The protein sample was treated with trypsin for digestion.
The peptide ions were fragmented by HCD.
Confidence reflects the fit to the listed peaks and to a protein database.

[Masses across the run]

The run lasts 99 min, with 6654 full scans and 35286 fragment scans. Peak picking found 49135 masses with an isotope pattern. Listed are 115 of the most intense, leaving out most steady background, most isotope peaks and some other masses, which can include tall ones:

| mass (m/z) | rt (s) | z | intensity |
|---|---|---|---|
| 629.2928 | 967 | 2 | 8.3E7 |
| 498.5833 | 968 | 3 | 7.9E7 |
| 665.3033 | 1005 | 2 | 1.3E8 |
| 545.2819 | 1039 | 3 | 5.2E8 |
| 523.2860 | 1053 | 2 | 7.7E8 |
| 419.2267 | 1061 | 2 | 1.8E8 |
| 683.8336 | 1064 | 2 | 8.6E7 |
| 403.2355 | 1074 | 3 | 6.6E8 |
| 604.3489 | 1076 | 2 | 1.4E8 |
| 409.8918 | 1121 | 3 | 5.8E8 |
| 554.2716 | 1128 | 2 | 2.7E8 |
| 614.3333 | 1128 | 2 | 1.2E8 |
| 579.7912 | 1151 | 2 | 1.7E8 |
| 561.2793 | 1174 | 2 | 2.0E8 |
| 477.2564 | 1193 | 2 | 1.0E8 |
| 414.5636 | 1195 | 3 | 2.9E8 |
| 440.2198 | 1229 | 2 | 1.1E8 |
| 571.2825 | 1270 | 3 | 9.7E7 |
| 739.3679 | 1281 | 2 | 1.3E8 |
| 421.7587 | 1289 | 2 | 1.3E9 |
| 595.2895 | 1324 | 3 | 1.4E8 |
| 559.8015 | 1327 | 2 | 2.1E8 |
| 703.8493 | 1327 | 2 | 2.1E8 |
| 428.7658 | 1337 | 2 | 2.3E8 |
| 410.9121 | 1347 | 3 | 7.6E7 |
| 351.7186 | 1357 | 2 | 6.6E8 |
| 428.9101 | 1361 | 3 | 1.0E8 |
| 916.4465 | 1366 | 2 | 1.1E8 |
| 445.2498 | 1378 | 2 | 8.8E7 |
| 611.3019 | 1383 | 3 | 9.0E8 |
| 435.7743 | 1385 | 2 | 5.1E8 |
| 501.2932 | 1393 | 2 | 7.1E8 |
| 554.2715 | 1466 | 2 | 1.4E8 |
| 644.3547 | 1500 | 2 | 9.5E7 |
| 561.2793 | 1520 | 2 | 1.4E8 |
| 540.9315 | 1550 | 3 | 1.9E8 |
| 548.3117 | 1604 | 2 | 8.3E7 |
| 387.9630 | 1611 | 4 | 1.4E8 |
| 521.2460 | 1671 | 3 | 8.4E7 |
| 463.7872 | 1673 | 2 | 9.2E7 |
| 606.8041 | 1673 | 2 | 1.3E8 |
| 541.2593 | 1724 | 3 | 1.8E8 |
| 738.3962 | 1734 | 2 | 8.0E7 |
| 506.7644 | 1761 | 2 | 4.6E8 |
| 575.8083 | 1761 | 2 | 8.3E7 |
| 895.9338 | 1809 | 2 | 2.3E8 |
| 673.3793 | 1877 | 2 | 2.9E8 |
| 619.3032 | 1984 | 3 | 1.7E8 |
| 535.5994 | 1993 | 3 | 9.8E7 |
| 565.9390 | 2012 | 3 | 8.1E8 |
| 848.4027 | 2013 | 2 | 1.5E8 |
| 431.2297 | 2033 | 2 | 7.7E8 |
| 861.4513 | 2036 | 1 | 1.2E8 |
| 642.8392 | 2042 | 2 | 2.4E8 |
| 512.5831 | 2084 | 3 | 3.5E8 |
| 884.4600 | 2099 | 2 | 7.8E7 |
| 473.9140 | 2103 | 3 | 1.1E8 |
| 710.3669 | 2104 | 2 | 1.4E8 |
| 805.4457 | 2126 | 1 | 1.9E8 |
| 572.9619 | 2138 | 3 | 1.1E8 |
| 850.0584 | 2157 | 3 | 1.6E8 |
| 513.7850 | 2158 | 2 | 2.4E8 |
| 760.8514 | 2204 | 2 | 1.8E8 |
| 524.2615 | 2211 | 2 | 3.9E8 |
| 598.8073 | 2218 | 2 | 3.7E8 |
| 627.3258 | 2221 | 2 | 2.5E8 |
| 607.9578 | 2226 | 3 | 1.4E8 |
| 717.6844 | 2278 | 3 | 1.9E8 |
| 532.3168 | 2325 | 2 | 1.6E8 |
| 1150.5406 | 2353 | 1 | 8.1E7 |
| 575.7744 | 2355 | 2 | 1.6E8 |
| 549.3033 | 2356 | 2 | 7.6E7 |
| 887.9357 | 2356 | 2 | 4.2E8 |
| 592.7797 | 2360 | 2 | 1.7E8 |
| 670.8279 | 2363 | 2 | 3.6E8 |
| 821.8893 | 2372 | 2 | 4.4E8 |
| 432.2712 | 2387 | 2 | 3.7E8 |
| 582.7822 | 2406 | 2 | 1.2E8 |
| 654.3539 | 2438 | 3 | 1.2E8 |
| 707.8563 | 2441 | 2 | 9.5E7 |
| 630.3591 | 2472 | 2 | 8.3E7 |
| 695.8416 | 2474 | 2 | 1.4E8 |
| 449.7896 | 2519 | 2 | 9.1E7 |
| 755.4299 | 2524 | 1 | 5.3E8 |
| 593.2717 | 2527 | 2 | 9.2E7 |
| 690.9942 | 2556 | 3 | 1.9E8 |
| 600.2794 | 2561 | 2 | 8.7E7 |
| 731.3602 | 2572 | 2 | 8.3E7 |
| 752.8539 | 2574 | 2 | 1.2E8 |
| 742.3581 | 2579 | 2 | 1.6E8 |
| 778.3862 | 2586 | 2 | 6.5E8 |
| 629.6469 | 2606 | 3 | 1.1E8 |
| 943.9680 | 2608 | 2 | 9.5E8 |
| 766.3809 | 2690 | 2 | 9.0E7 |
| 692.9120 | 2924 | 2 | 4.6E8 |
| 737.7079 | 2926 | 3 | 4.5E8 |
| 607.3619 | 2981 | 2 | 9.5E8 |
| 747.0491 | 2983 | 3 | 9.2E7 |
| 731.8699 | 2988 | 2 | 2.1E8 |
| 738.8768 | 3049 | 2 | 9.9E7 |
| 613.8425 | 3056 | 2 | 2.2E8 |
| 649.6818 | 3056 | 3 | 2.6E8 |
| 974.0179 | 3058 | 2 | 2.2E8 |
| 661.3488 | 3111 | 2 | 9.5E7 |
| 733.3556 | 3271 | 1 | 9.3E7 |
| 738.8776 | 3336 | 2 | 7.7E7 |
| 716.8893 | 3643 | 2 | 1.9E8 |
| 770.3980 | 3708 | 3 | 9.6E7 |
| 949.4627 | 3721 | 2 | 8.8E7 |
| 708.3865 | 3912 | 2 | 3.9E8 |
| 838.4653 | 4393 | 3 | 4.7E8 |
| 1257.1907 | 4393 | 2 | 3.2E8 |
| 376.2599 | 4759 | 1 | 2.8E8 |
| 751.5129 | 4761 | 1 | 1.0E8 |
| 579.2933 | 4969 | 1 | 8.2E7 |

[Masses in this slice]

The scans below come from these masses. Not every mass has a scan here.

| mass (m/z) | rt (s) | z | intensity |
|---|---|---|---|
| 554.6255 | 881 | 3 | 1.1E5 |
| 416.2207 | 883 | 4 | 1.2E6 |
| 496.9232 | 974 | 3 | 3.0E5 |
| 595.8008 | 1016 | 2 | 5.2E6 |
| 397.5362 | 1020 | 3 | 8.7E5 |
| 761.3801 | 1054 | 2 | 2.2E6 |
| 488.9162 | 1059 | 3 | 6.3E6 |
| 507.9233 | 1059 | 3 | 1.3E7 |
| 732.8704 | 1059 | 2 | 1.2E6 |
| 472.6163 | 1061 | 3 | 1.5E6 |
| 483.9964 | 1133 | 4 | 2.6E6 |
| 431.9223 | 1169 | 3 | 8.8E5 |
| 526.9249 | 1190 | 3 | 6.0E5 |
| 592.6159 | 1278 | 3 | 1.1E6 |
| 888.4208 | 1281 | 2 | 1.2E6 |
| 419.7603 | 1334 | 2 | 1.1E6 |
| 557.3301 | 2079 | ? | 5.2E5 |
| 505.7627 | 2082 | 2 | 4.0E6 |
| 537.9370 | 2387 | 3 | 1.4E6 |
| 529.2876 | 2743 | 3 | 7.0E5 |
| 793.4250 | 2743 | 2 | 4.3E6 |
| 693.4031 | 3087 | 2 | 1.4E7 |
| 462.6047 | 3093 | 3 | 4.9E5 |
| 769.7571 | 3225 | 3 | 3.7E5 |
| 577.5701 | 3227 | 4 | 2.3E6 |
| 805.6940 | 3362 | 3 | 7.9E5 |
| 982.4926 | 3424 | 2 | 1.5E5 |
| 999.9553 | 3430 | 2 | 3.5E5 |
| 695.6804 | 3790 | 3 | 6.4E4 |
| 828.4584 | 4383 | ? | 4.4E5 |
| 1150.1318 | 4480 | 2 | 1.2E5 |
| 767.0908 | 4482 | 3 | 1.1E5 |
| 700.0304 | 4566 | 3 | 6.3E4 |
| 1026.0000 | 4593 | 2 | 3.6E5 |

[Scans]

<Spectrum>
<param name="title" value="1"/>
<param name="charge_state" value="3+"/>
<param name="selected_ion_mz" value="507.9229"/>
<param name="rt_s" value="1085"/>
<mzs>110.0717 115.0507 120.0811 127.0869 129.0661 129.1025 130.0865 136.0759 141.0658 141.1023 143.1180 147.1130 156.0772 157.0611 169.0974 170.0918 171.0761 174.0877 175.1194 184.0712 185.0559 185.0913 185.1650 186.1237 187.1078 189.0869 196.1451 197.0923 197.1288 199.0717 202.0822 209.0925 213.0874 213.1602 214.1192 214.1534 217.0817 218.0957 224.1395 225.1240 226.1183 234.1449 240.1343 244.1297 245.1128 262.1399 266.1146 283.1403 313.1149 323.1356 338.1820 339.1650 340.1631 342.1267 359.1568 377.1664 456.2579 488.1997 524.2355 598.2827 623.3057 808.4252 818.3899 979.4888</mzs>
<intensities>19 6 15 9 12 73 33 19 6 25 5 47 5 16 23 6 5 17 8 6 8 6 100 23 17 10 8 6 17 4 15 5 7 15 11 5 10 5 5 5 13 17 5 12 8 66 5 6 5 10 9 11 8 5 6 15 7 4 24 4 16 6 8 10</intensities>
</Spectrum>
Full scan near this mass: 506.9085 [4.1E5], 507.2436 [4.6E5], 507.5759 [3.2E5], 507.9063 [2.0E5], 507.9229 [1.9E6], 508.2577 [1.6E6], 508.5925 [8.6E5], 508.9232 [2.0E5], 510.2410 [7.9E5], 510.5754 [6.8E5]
Peak labels:
120.0811 imm F
129.1025 y1-H2O+
130.0865 y1-NH3+
147.1130 y1+
174.0877 NS-CO internal
184.0712 NS-H2O internal
185.1650 a2+
186.1237 VN-CO internal
189.0869 y3++
199.0717 SE-H2O internal
202.0822 NS internal
213.1602 b2+
214.1192 VN internal
217.0817 SE internal
244.1297 y2-H2O+
245.1128 y2-NH3+
262.1399 y2+
359.1568 y3-H2O+
377.1664 y3+
456.2579 GNK[Carbamidomethyl]V internal
524.2355 y4+
598.2827 y10++
623.3057 y5+
808.4252 y6+
979.4888 y8+
Best match: IVNSEGNK[Carbamidomethyl]VFDDK, high, 90%

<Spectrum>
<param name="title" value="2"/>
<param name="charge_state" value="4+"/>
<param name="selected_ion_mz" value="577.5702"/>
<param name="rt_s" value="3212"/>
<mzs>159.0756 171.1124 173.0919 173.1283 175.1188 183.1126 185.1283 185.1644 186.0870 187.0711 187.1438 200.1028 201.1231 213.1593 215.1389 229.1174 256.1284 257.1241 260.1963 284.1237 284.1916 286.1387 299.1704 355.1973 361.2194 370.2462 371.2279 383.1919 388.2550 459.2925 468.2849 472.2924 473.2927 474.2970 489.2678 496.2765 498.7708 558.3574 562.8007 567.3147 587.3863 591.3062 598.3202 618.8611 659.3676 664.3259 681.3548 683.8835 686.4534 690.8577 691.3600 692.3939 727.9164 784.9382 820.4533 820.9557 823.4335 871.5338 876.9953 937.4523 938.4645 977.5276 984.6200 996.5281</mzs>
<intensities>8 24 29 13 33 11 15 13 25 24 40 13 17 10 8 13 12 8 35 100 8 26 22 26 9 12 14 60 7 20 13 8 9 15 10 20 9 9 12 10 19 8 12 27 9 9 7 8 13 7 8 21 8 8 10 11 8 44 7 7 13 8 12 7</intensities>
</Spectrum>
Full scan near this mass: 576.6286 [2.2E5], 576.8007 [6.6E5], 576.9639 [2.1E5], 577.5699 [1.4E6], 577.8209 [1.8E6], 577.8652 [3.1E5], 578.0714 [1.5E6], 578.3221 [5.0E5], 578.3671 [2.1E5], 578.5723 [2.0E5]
Peak labels:
173.0919 b2+
260.1963 y2+
370.2462 y3-H2O+
371.2279 y3-NH3+
388.2550 y3+
459.2925 y4+
558.3574 y5+
618.8611 y11++
683.8835 y12-NH3++
692.3939 y12++
727.9164 y13++
784.9382 y14++
820.4533 y15++
820.9557 y15++ isotope
876.9953 y16++
Best match: ATPGEVLANAFGLRHSQVAQIK, very high, 99%
Likely co-fragmented peptide: VAIGQVLLSVR, charge 2, m/z 577.87; its peaks: b2+ 171.1124, y1+ 175.1188, y3+ 361.2194, y5+ 587.3863, y6+ 686.4534, y8+ 871.5338, y9+ 984.6200

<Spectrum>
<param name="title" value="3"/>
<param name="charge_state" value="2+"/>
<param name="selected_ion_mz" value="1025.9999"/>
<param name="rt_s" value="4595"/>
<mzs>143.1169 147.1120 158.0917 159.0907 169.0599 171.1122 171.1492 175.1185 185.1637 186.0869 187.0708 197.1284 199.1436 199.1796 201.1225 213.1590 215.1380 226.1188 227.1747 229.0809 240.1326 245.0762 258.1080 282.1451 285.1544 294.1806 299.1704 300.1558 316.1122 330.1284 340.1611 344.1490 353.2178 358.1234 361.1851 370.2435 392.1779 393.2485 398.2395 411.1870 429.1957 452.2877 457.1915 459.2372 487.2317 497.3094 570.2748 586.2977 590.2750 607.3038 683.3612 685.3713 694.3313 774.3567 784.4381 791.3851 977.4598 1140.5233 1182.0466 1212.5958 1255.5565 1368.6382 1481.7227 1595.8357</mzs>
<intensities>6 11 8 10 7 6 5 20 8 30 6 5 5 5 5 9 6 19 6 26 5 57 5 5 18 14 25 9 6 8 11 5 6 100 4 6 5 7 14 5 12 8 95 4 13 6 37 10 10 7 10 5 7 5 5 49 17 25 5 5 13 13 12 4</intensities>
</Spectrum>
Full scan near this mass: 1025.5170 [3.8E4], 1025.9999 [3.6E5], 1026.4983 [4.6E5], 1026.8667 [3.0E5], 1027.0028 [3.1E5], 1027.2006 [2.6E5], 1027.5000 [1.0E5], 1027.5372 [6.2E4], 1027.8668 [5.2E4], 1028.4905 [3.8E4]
Peak labels:
158.0917 y1-NH3+
159.0907 imm W
175.1185 y1+
185.1637 VI-CO internal
199.1796 IL-CO internal
213.1590 VI internal
227.1747 IL internal
229.0809 b2+
245.0762 DE internal
282.1451 PSP internal
330.1284 a3+
358.1234 b3+
392.1779 LDY internal
429.1957 a4+
457.1915 b4+
570.2748 b5+
590.2750 y5-NH3+
607.3038 y5+
683.3612 b6+
694.3313 y6+
774.3567 y7-NH3+
791.3851 y7+
977.4598 y8+
1140.5233 y9+
1255.5565 y10+
1368.6382 y11+
1481.7227 y12+
Best match: [Acetyl]-ADEVILLDYWPSPFGMR, very high, 99%

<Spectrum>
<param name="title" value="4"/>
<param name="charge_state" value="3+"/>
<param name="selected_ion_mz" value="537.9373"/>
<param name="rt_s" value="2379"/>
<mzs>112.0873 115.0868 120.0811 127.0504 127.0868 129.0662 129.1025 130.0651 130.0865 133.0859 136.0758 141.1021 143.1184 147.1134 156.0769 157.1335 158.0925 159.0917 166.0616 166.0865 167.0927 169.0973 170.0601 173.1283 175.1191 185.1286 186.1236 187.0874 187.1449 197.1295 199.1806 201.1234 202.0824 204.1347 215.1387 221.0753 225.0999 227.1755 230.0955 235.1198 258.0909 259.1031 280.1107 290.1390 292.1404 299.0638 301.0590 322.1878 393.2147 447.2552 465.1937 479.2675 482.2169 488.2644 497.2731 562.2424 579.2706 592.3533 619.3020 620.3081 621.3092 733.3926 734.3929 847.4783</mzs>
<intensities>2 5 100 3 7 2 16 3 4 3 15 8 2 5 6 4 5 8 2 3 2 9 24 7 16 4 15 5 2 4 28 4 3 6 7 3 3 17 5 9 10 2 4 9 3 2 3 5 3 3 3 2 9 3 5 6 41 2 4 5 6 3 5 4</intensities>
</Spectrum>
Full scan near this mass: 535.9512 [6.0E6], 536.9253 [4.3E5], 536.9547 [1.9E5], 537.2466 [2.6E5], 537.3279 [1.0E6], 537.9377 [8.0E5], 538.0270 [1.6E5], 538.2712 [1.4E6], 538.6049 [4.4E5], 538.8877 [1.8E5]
Peak labels:
112.0873 imm R-NH3
120.0811 imm F
158.0925 y1-NH3+
175.1191 y1+
259.1031 SNG internal
290.1390 y4++
322.1878 y2+
465.1937 y3-NH3+
482.2169 y3+
497.2731 b4-H2O+
562.2424 y4-NH3+
579.2706 y4+
Best match: [Carbamidomethyl]-EIKSISNGFPC[Carbamidomethyl]FR, very low, 25%; alternatively EIK[Carbamidomethyl]SISNGFPC[Carbamidomethyl]FR, very low, 10%; alternatively something unlisted, moderate, 65%

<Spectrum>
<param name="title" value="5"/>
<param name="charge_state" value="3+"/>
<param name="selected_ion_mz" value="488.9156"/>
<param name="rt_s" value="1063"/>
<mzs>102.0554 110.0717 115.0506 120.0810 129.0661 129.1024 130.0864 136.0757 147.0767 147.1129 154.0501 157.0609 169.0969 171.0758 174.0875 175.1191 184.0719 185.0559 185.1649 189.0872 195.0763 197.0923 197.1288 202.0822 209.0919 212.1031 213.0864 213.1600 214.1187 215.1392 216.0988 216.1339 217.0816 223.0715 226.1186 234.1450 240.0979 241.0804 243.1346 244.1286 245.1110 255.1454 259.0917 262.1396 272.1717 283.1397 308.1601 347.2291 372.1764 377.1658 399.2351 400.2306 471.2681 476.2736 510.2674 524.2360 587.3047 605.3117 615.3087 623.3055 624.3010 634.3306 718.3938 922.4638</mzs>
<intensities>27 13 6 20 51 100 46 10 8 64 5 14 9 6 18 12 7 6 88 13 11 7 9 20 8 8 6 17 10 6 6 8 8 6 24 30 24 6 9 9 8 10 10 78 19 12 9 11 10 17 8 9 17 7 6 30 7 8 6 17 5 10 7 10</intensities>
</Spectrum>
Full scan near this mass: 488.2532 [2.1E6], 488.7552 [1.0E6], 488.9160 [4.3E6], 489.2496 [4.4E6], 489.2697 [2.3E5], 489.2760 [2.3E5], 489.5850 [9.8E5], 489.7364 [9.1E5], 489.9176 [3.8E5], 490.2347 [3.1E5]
Relative to scan 1, the neutral mass is about 57.02 Da lighter. The peaks in common include that scan's b2+, y1+, y2+, y3+, y3++, y4+ and y5+. Moved by the same mass: that scan's y8+ to 922.4638.
Peak labels:
102.0554 imm E
120.0810 imm F
129.1024 y1-H2O+
130.0864 y1-NH3+
147.1129 y1+
185.1649 a2+
189.0872 y3++
213.1600 b2+
244.1286 y2-H2O+
245.1110 y2-NH3+
262.1396 y2+
377.1658 y3+
399.2351 GNKV internal
524.2360 y4+
623.3055 y5+
922.4638 y8+
Best match: IVNSEGNKVFDDK, very high, 99%

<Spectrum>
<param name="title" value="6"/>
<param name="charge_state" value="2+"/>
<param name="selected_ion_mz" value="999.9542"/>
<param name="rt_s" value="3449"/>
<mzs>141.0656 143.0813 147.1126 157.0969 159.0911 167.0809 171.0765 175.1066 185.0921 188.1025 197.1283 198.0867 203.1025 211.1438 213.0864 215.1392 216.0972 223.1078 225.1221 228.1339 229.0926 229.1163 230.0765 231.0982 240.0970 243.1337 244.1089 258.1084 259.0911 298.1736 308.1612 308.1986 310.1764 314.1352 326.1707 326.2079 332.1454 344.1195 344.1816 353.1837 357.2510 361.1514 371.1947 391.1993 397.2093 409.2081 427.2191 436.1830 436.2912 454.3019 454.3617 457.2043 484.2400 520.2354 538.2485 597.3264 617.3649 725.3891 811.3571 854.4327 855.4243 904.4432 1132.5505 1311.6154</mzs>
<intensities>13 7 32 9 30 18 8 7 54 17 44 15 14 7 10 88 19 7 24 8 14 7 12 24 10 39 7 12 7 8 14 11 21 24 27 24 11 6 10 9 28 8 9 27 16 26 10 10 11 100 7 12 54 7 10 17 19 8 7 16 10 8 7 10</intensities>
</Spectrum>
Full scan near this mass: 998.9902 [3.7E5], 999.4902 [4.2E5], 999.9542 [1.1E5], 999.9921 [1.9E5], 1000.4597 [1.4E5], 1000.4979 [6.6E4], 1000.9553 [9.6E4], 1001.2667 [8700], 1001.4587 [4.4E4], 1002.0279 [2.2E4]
Peak labels:
147.1126 y1+
159.0911 imm W
188.1025 a2+
198.0867 b2-H2O+
216.0972 b2+
308.1986 PPL internal
357.2510 y3+
361.1514 b3-H2O+
436.1830 b4+
436.2912 y4-H2O+
454.3019 y4+
617.3649 y5+
904.4432 y8+
1132.5505 y10+
Best match: NTYGWSSALDGDDYPPLK, high, 90%
Likely co-fragmented peptide: ELTTEIDNNIEQISSYK, charge 2, m/z 998.99; its peaks: b2+ 243.1337, y2+ 310.1764, b3+ 344.1816, y3+ 397.2093, y4+ 484.2400, y5+ 597.3264

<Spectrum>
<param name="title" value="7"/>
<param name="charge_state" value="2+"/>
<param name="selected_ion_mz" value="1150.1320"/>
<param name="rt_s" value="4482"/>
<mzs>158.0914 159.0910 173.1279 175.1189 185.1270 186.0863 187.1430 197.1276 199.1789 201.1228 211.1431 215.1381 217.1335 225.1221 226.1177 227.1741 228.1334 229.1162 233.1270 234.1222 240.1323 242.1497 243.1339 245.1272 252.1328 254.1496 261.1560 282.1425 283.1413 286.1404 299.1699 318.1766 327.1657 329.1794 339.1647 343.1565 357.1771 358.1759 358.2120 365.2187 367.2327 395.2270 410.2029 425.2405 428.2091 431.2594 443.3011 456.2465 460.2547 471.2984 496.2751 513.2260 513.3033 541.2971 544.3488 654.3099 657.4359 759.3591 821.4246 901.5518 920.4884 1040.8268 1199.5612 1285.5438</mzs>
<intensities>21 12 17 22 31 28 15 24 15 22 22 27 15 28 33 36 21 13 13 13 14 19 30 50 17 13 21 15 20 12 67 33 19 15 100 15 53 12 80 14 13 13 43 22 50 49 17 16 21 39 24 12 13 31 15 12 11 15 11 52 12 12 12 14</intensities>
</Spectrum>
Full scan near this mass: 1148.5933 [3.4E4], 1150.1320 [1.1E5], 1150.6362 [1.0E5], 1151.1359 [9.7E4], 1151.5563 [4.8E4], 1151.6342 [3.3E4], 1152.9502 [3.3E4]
Peak labels:
215.1381 a2+
225.1221 b2-H2O+
243.1339 b2+
261.1560 y2+
286.1404 ADV internal
299.1699 LNA internal
318.1766 y3+
329.1794 a3+
339.1647 b3-H2O+
357.1771 b3+
358.2120 PFL internal
410.2029 b4-H2O+
428.2091 b4+
431.2594 y4+
471.2984 PFLI internal
513.3033 a5+
541.2971 b5+
544.3488 y5+
657.4359 y6+
901.5518 y8+
Best match: ELNALLSDGSLADVPFLILGNK, high, 90%

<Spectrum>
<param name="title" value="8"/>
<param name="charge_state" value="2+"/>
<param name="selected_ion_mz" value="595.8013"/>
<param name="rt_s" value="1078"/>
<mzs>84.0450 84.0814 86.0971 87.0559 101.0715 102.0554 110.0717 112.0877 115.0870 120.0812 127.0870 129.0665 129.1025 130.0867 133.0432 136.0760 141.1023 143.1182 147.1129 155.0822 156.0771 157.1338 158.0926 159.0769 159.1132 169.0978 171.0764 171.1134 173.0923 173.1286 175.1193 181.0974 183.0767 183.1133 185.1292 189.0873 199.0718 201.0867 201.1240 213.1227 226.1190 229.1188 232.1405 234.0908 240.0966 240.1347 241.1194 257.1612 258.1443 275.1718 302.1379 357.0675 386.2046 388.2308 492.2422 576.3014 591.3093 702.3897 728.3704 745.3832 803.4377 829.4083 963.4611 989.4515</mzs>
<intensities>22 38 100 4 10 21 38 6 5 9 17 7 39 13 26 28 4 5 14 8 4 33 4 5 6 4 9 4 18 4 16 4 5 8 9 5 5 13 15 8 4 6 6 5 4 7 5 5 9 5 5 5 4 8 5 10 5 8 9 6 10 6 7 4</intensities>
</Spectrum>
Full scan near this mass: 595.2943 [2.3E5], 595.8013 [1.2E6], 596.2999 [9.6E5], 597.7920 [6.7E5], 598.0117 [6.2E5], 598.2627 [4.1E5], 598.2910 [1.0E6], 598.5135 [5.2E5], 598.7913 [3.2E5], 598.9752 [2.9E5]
Peak labels:
84.0450 imm E-H2O
84.0814 imm K-NH3
86.0971 imm L/I
101.0715 imm Q
102.0554 a1+
129.1025 y1-H2O+
130.0867 y1-NH3+
147.1129 y1+
173.0923 a2+
183.0767 b2-H2O+
201.0867 b2+
257.1612 y2-H2O+
258.1443 y2-NH3+
275.1718 y2+
386.2046 y3-H2O+
576.3014 y5+
745.3832 y7-NH3+
Best match: EALDSVTAEQK, high, 90%

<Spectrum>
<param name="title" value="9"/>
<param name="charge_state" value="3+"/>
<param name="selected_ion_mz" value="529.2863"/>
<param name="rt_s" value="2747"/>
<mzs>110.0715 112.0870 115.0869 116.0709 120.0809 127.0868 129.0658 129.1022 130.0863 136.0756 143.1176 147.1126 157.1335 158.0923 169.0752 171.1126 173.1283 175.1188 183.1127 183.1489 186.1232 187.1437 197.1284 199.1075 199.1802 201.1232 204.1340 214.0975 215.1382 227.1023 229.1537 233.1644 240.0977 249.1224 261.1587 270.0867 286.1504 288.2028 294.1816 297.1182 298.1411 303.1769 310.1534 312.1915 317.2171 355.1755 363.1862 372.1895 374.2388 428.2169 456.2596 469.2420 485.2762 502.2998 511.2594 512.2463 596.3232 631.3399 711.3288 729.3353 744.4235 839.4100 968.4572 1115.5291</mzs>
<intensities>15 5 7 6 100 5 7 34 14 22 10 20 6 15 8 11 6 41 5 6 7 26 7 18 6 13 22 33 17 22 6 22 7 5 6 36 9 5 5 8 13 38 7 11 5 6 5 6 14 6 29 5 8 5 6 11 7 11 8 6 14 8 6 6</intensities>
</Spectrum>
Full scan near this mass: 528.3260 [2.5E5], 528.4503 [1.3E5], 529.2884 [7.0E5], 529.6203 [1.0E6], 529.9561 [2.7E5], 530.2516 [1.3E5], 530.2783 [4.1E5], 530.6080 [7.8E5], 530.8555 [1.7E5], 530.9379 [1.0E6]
Peak labels:
129.1022 y1-H2O+
130.0863 y1-NH3+
147.1126 y1+
171.1126 a2+
186.1232 y2-H2O+
199.1075 b2+
204.1340 y2+
294.1816 b3-H2O+
312.1915 b3+
317.2171 y3+
374.2388 y4+
485.2762 y5-NH3+
502.2998 y5+
631.3399 y6+
711.3288 b7-H2O+
729.3353 b7+
744.4235 y7+
Best match: TPLTDNSIIEQGLGK, very high, 99%

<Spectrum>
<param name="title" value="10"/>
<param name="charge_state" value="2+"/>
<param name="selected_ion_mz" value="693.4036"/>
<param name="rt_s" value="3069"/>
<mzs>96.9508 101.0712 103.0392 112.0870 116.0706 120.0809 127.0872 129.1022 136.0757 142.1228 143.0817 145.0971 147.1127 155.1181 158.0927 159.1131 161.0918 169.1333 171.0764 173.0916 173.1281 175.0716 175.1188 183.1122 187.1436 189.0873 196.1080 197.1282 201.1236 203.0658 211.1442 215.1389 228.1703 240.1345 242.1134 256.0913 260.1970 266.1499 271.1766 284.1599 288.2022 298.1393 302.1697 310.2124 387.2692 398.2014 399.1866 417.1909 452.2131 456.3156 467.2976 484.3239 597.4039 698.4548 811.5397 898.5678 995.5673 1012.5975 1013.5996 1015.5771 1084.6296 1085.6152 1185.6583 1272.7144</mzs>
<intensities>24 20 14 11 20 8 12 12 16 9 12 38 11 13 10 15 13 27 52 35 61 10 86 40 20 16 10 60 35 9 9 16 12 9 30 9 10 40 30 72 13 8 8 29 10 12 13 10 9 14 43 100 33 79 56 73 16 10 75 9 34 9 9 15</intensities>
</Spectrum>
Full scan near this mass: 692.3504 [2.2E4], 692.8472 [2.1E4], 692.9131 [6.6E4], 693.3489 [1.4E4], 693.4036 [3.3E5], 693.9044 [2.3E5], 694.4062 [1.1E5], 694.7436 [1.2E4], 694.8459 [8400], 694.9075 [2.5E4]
Peak labels:
112.0870 imm R-NH3
145.0971 TA-CO internal
158.0927 y1-NH3+
161.0918 ST-CO internal
169.1333 PV-CO internal
171.0764 ST-H2O internal
173.0916 TA internal
173.1281 a2+
175.0716 N[Deamidated]S-CO internal
175.1188 y1+
183.1122 b2-H2O+
187.1436 LT-CO internal
189.0873 ST internal
197.1282 PV internal
201.1236 b2+
203.0658 N[Deamidated]S internal
211.1442 LP internal
215.1389 LT internal
271.1766 y2-NH3+
284.1599 b3-H2O+
288.2022 y2+
302.1697 b3+
310.2124 LPV internal
387.2692 y3+
467.2976 y4-NH3+
484.3239 y4+
597.4039 y5+
698.4548 y6+
811.5397 y7+
898.5678 y8+
1013.5996 y9+
1084.6296 y10+
1272.7144 y12+
Best match: ISTAN[Deamidated]SLTLPVLR, very high, 99%

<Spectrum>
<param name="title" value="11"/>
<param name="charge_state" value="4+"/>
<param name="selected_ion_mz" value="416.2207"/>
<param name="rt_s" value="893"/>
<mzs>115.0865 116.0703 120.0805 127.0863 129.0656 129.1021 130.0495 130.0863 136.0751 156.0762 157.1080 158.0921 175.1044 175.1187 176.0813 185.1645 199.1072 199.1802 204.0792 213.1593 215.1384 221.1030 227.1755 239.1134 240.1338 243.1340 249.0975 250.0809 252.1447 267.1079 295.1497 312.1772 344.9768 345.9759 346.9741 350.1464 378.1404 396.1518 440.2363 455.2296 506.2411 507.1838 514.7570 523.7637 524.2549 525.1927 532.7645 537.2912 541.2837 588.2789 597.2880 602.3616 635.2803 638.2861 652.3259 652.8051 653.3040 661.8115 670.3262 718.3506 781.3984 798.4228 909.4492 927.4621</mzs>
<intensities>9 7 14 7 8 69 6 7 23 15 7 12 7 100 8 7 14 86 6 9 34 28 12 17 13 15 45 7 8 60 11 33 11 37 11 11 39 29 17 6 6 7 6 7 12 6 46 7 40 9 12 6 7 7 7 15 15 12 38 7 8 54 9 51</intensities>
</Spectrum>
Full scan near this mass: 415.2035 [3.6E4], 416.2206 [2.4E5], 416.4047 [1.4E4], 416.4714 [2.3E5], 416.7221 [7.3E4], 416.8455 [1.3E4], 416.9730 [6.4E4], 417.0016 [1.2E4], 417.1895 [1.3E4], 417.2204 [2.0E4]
Peak labels:
157.1080 y1-H2O+
158.0921 y1-NH3+
175.1187 y1+
199.1802 a2+
215.1384 LE-CO internal
227.1755 b2+
239.1134 EH-CO internal
243.1340 LE internal
249.0975 EH-H2O internal
267.1079 EH internal
295.1497 y2-NH3+
312.1772 y2+
378.1404 EEH-H2O internal
396.1518 EEH internal
440.2363 y3+
455.2296 y7-H2O++
523.7637 y8-H2O++
524.2549 y4-NH3+
525.1927 EEHE internal
532.7645 y8++
541.2837 y4+
588.2789 y9-H2O++
597.2880 y9++
652.8051 y10-H2O++
653.3040 y5-NH3+
661.8115 y10++
670.3262 y5+
718.3506 y11++
781.3984 y6-NH3+
798.4228 y6+
909.4492 y7-H2O+
927.4621 y7+
Best match: ILLEEHEKETQHR, very high, 99%

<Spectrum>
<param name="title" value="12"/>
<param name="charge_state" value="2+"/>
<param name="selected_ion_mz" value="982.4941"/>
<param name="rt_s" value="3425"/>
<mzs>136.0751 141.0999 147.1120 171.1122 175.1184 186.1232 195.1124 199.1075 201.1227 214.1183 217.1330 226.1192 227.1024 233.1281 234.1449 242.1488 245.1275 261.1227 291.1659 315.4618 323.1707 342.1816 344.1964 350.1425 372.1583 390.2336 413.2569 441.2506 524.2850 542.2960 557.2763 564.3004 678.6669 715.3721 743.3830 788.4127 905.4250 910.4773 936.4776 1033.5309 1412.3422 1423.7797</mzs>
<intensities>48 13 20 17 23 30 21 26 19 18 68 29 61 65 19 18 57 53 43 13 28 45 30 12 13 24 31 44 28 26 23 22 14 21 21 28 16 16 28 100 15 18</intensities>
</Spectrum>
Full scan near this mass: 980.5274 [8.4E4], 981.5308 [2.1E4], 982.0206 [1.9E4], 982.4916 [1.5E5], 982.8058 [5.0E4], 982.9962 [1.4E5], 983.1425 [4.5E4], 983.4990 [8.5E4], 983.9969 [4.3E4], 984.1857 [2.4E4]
Peak labels:
136.0751 imm Y
147.1120 y1+
233.1281 a2+
234.1449 y2+
261.1227 b2+
291.1659 y3+
323.1707 PPQ internal
342.1816 PPF internal
344.1964 PFV internal
372.1583 b3-H2O+
390.2336 y4+
441.2506 PPFV internal
542.2960 PPFVT internal
564.3004 y6+
936.4776 y9+
1033.5309 y10+
Best match: YPEPPFVTPPQFSSVGSK, high, 90%

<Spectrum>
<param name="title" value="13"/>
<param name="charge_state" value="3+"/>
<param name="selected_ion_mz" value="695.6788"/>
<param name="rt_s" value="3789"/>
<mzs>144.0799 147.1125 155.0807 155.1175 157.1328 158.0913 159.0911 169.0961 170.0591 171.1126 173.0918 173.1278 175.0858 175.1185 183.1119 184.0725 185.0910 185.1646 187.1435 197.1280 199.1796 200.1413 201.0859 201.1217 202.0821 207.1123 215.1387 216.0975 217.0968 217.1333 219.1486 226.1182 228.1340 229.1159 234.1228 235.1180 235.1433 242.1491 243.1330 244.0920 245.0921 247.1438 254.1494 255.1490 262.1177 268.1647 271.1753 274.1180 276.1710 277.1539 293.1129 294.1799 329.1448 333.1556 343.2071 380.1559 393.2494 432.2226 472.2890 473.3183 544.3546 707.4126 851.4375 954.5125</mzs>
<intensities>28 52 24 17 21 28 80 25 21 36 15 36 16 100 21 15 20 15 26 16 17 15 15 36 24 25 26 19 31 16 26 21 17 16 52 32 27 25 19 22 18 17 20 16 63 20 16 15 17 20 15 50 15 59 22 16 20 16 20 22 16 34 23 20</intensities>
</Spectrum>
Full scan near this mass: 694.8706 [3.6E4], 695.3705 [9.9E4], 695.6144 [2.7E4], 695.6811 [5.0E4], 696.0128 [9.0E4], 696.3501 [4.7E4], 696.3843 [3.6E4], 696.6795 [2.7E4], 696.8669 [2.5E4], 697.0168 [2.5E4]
Peak labels:
147.1125 y1+
197.1280 y3++
234.1228 a2+
242.1491 AVA internal
245.0921 b2-NH3+
262.1177 b2+
276.1710 y2-H2O+
277.1539 y2-NH3+
294.1799 y2+
329.1448 AEQ internal
333.1556 b3+
393.2494 y3+
432.2226 b4+
Best match: NFAVAEQAGNEGLEYVVFK, moderate, 80%; alternatively something unlisted, very low, 20%

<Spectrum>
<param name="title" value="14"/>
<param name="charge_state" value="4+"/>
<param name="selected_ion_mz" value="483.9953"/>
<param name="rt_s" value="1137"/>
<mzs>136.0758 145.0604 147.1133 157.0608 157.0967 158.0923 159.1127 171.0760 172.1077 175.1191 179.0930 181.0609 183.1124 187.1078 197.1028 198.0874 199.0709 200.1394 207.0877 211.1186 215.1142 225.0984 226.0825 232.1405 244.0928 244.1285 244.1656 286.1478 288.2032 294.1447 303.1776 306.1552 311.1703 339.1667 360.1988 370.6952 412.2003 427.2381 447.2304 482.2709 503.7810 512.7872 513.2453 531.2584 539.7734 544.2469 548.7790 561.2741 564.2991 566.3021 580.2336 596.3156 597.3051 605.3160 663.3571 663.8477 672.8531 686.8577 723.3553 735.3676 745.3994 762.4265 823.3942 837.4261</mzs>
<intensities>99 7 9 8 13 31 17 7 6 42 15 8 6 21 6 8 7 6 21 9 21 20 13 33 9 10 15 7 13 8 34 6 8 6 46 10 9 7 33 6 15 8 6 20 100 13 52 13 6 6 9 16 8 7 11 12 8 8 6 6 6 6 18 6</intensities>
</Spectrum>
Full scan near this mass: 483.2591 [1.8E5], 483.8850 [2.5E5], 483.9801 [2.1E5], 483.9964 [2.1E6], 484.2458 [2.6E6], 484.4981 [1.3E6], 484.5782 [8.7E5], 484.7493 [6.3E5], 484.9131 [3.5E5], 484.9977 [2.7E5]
Peak labels:
136.0758 imm Y
145.0604 SG internal
158.0923 y1-NH3+
175.1191 y1+
215.1142 y2-NH3+
226.0825 b2-H2O+
232.1405 y2+
244.0928 b2+
286.1478 y3-NH3+
303.1776 y3+
339.1667 b3-H2O+
360.1988 y4+
447.2304 y5+
513.2453 PSRGD internal
539.7734 b10-H2O++
544.2469 y6-NH3+
548.7790 b10++
561.2741 y6+
566.3021 b5-H2O+
596.3156 b11-H2O++
605.3160 b11++
663.3571 b6-H2O+
686.8577 b12++
735.3676 b13-NH3++
837.4261 y8+
Best match: ENIARPSRGDLYNSGAGR, very high, 99%

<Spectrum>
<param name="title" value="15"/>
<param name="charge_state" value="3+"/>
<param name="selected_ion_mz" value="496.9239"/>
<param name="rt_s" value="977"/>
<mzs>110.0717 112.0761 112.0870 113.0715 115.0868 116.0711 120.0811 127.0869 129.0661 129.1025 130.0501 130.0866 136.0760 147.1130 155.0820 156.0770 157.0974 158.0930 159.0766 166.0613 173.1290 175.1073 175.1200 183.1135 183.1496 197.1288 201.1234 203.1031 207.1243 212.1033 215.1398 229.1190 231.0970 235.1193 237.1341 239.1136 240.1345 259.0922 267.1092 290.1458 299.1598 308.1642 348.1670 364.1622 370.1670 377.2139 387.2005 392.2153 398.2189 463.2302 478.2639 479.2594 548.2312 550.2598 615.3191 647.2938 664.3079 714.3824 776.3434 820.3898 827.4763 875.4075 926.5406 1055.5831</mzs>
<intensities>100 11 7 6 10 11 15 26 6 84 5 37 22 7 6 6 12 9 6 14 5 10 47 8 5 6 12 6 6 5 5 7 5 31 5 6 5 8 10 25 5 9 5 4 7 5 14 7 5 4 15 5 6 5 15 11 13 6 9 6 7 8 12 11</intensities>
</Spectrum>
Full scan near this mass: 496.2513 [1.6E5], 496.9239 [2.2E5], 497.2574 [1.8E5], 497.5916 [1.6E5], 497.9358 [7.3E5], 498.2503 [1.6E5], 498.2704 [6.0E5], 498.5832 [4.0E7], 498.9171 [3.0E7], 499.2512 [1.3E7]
Peak labels:
112.0870 imm R-NH3
158.0930 y1-NH3+
175.1200 y1+
235.1193 b4-NH3++
240.1345 b2-H2O+
290.1458 y2+
299.1598 b5-NH3++
370.1670 b3-NH3+
548.2312 y4+
647.2938 y5+
776.3434 y6+
875.4075 y7+
Best match: KEEVKVEVE[Methyl]DDR, low, 60%; alternatively KEEVKVEVED[Methyl]DR, very low, 25%; alternatively something unlisted, very low, 15%

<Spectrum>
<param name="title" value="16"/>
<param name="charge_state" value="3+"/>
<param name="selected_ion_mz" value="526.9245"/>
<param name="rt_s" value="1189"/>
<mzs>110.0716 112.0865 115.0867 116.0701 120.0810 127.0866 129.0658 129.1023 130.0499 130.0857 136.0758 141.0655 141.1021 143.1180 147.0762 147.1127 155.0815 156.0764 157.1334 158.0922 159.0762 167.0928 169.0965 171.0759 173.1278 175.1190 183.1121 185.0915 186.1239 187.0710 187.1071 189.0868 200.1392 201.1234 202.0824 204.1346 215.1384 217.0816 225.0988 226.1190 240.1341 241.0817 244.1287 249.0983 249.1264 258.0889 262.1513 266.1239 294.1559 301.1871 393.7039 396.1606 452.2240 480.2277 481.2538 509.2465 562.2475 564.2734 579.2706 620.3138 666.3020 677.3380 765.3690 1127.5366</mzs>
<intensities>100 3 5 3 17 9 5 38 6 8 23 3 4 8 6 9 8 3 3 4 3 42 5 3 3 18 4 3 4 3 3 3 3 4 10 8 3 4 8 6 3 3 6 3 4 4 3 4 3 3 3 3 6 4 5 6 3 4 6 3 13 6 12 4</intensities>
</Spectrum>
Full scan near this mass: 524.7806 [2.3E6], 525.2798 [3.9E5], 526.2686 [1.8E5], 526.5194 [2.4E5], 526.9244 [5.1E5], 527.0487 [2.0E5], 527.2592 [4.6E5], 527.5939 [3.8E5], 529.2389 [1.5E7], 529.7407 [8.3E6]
Peak labels:
110.0716 imm H
112.0865 imm R-NH3
120.0810 imm F
158.0922 y1-NH3+
175.1190 y1+
225.0988 b2+
452.2240 b4+
480.2277 y7++
562.2475 y4-NH3+
564.2734 y9++
579.2706 y4+
620.3138 b6+
666.3020 y5+
765.3690 y6+
1127.5366 y9+
Best match: HSNIPAH[Carbamidomethyl]VSPC[Carbamidomethyl]FR, high, 90%

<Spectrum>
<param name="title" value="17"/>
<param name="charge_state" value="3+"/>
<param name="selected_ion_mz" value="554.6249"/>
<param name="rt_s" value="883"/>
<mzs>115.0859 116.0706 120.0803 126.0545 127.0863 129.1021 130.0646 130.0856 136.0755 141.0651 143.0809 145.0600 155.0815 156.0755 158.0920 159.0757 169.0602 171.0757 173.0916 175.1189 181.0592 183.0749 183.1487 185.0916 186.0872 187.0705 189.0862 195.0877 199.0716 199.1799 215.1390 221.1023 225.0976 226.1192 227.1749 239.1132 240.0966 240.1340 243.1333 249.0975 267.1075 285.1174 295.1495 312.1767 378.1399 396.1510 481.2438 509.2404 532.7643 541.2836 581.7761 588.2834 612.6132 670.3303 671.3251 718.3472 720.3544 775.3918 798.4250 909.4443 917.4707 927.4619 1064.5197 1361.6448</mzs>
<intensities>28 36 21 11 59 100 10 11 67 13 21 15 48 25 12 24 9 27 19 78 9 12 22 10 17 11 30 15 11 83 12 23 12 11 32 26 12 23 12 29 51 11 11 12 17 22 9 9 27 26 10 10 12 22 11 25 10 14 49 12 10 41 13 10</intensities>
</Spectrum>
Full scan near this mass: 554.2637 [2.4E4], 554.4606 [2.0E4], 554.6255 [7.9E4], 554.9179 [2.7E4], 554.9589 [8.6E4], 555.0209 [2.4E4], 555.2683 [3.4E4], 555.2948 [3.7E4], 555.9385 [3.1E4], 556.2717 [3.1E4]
Same neutral mass as scan 11, at another charge and at about the same time. Recurring here: scan 11's y1+, y2+, y4+, y5+, y6+, y7+, y8++ and y11++.
Peak labels:
158.0920 y1-NH3+
175.1189 y1+
199.1799 a2+
227.1749 b2+
295.1495 y2-NH3+
312.1767 y2+
378.1399 EEH-H2O internal
396.1510 EEH internal
532.7643 y8++
541.2836 y4+
588.2834 y9-H2O++
670.3303 y5+
718.3472 y11++
798.4250 y6+
909.4443 y7-H2O+
927.4619 y7+
1064.5197 y8+
Best match: ILLEEHEKETQHR, very high, 99%

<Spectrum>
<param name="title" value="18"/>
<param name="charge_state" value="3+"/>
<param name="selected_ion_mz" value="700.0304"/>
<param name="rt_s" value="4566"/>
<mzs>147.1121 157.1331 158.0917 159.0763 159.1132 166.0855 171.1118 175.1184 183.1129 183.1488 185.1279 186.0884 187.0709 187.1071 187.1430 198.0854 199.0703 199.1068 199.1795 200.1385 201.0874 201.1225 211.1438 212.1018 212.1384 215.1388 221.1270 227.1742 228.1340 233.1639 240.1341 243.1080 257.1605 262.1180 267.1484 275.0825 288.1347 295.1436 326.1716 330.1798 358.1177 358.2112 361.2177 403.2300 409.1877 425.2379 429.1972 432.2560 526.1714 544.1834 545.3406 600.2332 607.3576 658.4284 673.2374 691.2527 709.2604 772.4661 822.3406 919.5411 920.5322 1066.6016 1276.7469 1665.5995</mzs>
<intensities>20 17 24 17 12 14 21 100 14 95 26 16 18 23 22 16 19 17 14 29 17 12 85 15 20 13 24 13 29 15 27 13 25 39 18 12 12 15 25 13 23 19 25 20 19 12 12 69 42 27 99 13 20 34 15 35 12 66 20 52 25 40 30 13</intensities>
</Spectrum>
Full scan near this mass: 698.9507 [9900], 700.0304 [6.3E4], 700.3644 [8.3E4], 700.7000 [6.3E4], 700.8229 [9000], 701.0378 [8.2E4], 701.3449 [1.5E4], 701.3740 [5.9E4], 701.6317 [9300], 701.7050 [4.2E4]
Peak labels:
157.1331 IA-CO internal
158.0917 y1-NH3+
159.0763 a2+
159.1132 SV-CO internal
175.1184 y1+
183.1488 IP-CO internal
185.1279 IA internal
187.0709 b2+
187.1071 SV internal
199.1795 LI-CO internal
200.1385 NL-CO internal
211.1438 IP internal
227.1742 LI internal
228.1340 NL internal
257.1605 y2-NH3+
262.1180 FN internal
267.1484 FF-CO internal
275.0825 GGC[Carbamidomethyl] internal
295.1436 FF internal
358.2112 FIP internal
361.2177 y3+
409.1877 FFN internal
432.2560 y4+
544.1834 b6-H2O+
545.3406 y5+
658.4284 y6+
691.2527 b7-H2O+
709.2604 b7+
772.4661 y7+
822.3406 b8+
919.5411 y8+
1066.6016 y9+
1276.7469 y11+
Best match: EGGC[Carbamidomethyl]GTFIPLFFNLIASVR, very high, 99%

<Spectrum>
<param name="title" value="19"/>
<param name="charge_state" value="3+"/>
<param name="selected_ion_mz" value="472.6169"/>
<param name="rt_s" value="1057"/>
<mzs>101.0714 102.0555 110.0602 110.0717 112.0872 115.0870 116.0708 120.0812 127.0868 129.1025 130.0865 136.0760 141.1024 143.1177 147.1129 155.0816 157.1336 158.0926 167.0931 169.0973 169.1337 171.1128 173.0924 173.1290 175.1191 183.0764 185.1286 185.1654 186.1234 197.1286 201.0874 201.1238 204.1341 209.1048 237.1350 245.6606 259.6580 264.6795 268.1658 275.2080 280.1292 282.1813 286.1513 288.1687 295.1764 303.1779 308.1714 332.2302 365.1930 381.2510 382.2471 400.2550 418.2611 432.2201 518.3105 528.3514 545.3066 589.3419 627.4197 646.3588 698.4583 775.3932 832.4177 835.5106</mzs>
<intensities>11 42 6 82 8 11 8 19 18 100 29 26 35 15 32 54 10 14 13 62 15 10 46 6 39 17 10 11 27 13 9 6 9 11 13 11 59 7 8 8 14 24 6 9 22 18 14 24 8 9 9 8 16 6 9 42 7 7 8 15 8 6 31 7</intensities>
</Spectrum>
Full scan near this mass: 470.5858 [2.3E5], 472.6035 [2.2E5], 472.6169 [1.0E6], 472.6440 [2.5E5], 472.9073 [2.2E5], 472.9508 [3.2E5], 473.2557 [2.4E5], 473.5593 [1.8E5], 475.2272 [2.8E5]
Peak labels:
102.0555 a1+
110.0717 imm H
129.1025 y1-H2O+
130.0865 y1-NH3+
147.1129 y1+
173.0924 a2+
183.0764 b2-H2O+
201.0874 b2+
264.6795 y4++
268.1658 AVP internal
280.1292 b3-H2O+
282.1813 PAI internal
308.1714 VHA internal
332.2302 y2+
381.2510 PAIV internal
382.2471 PVK[Carbamidomethyl] internal
418.2611 y7++
518.3105 PAIVH internal
528.3514 y4+
627.4197 y5+
698.4583 y6+
835.5106 y7+
Best match: EAPAIVHAVPVK[Carbamidomethyl]K, moderate, 75%; alternatively something unlisted, very low, 25%

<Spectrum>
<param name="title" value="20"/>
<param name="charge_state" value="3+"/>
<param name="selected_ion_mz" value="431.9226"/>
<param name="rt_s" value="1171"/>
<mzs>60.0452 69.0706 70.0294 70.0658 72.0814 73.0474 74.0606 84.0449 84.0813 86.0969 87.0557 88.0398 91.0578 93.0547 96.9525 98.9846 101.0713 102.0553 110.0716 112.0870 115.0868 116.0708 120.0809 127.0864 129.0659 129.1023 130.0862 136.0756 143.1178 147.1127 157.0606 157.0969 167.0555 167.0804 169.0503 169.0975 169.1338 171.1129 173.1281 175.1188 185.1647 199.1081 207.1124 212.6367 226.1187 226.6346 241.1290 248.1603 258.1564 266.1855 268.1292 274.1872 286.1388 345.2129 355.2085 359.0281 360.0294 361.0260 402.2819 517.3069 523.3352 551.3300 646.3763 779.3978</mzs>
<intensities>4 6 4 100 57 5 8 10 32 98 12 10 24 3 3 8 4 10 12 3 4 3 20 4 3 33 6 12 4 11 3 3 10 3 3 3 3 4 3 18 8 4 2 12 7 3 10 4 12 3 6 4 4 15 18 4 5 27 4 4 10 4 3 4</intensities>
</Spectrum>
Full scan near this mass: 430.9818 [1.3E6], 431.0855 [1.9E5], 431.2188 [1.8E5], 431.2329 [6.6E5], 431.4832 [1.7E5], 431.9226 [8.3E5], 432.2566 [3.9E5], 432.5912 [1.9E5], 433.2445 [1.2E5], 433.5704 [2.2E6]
Peak labels:
60.0452 imm S
70.0658 imm P
72.0814 imm V
74.0606 y1++
84.0813 imm K-NH3
86.0969 imm L/I
112.0870 imm R-NH3
116.0708 y2-NH3++
129.1023 y1-H2O+
130.0862 y1-NH3+
147.1127 y1+
171.1129 PT-CO internal
199.1081 PT internal
226.6346 b4++
241.1290 b2-NH3+
248.1603 y2+
258.1564 b2+
268.1292 PST-H2O internal
286.1388 PST internal
345.2129 y3+
355.2085 b3+
523.3352 a5+
551.3300 b5+
646.3763 y6+
Best match: TRPPVPSTIPTK, very high, 99%

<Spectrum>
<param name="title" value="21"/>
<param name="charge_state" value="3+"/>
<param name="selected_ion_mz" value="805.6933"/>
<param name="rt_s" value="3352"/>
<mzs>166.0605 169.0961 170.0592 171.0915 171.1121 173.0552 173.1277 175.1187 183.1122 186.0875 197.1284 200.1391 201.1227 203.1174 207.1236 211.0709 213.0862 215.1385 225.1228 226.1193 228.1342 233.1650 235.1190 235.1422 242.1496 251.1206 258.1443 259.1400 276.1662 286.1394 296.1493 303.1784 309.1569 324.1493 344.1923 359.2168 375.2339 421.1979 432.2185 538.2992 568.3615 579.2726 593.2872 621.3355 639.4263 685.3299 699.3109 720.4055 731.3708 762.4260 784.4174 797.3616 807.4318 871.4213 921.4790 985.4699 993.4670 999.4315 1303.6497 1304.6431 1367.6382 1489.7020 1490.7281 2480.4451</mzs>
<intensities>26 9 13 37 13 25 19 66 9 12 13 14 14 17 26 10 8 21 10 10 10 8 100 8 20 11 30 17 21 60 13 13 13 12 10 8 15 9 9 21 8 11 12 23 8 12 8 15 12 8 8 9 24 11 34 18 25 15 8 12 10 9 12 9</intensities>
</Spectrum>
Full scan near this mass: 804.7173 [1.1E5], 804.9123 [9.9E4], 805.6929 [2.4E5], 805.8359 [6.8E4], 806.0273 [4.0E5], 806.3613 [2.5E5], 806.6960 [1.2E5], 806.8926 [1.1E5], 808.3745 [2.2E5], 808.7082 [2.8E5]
Peak labels:
173.0552 b2+
175.1187 y1+
258.1443 a3+
259.1400 y2-NH3+
276.1662 y2+
286.1394 b3+
375.2339 y3+
421.1979 PHW internal
538.2992 y4+
621.3355 y5-CH4SO+
685.3299 y5+
720.4055 y6-CH4SO+
807.4318 y7-CH4SO+
871.4213 y7+
921.4790 y8-CH4SO+
985.4699 y8+
1367.6382 y12-CH4SO+
Best match: DGIFMPHWNM[Oxidation]NANSVM[Oxidation]YVTR, moderate, 65%; alternatively DGIFM[Oxidation]PHWNMNANSVM[Oxidation]YVTR, very low, 35%

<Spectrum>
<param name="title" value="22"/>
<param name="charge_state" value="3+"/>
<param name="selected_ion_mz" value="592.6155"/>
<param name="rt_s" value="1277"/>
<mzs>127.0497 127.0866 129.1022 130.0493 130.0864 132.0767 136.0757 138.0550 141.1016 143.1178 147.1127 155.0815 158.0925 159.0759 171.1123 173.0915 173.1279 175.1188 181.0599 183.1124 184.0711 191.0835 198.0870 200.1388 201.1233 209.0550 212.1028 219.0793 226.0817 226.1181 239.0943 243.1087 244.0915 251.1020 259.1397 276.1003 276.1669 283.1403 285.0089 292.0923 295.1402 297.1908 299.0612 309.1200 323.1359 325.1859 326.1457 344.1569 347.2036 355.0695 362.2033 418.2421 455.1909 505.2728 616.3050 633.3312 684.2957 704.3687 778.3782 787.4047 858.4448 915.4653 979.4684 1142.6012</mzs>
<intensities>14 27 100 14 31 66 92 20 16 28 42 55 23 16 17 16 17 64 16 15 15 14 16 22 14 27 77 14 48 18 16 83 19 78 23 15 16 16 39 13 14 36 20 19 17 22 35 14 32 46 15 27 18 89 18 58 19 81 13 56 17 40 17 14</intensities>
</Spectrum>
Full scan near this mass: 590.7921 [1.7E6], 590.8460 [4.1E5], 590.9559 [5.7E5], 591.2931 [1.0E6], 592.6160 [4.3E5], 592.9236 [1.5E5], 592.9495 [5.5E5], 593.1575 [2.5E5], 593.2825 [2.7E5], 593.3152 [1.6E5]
Peak labels:
158.0925 y1-NH3+
175.1188 y1+
212.1028 PGG internal
226.0817 b2-NH3+
243.1087 b2+
259.1397 y2-NH3+
276.1003 GAM[Oxidation] internal
276.1669 y2+
325.1859 PGGL internal
326.1457 b3-H2O+
344.1569 b3+
347.2036 y3+
418.2421 y4+
455.1909 b4-H2O+
505.2728 y5+
616.3050 y6-NH3+
633.3312 y6+
684.2957 b7+
704.3687 y7+
787.4047 y8-CH4SO+
858.4448 y9-CH4SO+
915.4653 y10-CH4SO+
979.4684 y10+
Best match: NQTEPGGLGAM[Oxidation]AQSAATR, very high, 99%

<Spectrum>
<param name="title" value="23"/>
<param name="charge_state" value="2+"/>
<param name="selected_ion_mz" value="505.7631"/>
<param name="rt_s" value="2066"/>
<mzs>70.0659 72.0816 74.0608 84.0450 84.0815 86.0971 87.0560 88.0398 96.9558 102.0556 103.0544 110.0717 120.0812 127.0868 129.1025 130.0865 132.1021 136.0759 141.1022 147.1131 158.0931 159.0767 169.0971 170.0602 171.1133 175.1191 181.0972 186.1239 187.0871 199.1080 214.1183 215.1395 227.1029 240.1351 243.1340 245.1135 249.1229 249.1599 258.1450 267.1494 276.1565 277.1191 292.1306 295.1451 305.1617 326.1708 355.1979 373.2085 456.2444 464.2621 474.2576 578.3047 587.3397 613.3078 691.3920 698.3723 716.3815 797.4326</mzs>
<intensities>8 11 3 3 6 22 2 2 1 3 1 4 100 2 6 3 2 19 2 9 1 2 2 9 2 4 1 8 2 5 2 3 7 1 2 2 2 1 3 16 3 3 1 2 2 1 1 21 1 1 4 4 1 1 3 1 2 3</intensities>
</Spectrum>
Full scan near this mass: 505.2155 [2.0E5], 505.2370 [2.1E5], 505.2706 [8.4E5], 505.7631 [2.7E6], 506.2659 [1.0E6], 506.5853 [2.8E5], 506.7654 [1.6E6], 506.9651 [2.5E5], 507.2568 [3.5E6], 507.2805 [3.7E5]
Peak labels:
70.0659 imm P
74.0608 imm T
84.0450 imm E-H2O
84.0815 imm K-NH3
86.0971 imm L/I
102.0556 imm E
120.0812 imm F
129.1025 y1-H2O+
130.0865 y1-NH3+
147.1131 y1+
171.1133 TP-CO internal
181.0972 TP-H2O internal
199.1080 TP internal
215.1395 IT internal
227.1029 PE internal
243.1340 EI internal
249.1229 FE-CO internal
258.1450 y2-H2O+
267.1494 a2+
276.1565 y2+
277.1191 FE internal
295.1451 b2+
355.1979 y3-H2O+
373.2085 y3+
456.2444 y4-H2O+
474.2576 y4+
587.3397 y5+
698.3723 y6-H2O+
716.3815 y6+
Best match: FFEITPEK, moderate, 80%; alternatively FFELTPEK, very low, 20%

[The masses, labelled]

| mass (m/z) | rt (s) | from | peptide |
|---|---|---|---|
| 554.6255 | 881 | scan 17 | ILLEEHEKETQHR |
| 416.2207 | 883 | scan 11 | ILLEEHEKETQHR |
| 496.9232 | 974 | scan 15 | KEEVKVEVE[Methyl]DDR (site uncertain) |
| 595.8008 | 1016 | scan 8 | EALDSVTAEQK |
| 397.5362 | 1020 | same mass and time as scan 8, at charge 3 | EALDSVTAEQK |
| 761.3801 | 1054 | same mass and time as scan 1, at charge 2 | IVNSEGNK[Carbamidomethyl]VFDDK |
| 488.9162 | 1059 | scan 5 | IVNSEGNKVFDDK |
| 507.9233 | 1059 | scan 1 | IVNSEGNK[Carbamidomethyl]VFDDK |
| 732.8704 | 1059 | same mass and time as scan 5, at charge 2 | IVNSEGNKVFDDK |
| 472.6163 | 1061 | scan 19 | EAPAIVHAVPVK[Carbamidomethyl]K (uncertain) |
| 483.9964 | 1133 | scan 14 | ENIARPSRGDLYNSGAGR |
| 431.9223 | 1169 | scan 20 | TRPPVPSTIPTK |
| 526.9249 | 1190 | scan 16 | HSNIPAH[Carbamidomethyl]VSPC[Carbamidomethyl]FR |
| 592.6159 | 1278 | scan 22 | NQTEPGGLGAM[Oxidation]AQSAATR |
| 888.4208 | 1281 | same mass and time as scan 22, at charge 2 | NQTEPGGLGAM[Oxidation]AQSAATR |
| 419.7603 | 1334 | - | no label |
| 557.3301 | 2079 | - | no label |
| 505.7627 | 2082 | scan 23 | FFEITPEK (I or L uncertain) |
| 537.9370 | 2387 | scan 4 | [Carbamidomethyl]-EIKSISNGFPC[Carbamidomethyl]FR (only a guess) |
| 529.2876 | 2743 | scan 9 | TPLTDNSIIEQGLGK |
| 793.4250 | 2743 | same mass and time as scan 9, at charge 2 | TPLTDNSIIEQGLGK |
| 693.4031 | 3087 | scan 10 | ISTAN[Deamidated]SLTLPVLR |
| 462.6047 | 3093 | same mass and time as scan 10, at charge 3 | ISTAN[Deamidated]SLTLPVLR |
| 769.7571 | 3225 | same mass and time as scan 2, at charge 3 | ATPGEVLANAFGLRHSQVAQIK |
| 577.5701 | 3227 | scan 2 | ATPGEVLANAFGLRHSQVAQIK |
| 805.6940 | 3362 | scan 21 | DGIFMPHWNM[Oxidation]NANSVM[Oxidation]YVTR (site uncertain) |
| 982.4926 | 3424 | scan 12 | YPEPPFVTPPQFSSVGSK |
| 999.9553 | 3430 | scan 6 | NTYGWSSALDGDDYPPLK |
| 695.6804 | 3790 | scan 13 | NFAVAEQAGNEGLEYVVFK (uncertain) |
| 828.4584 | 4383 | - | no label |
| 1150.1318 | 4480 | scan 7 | ELNALLSDGSLADVPFLILGNK |
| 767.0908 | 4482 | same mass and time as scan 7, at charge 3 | ELNALLSDGSLADVPFLILGNK |
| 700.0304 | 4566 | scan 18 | EGGC[Carbamidomethyl]GTFIPLFFNLIASVR |
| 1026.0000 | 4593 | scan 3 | [Acetyl]-ADEVILLDYWPSPFGMR |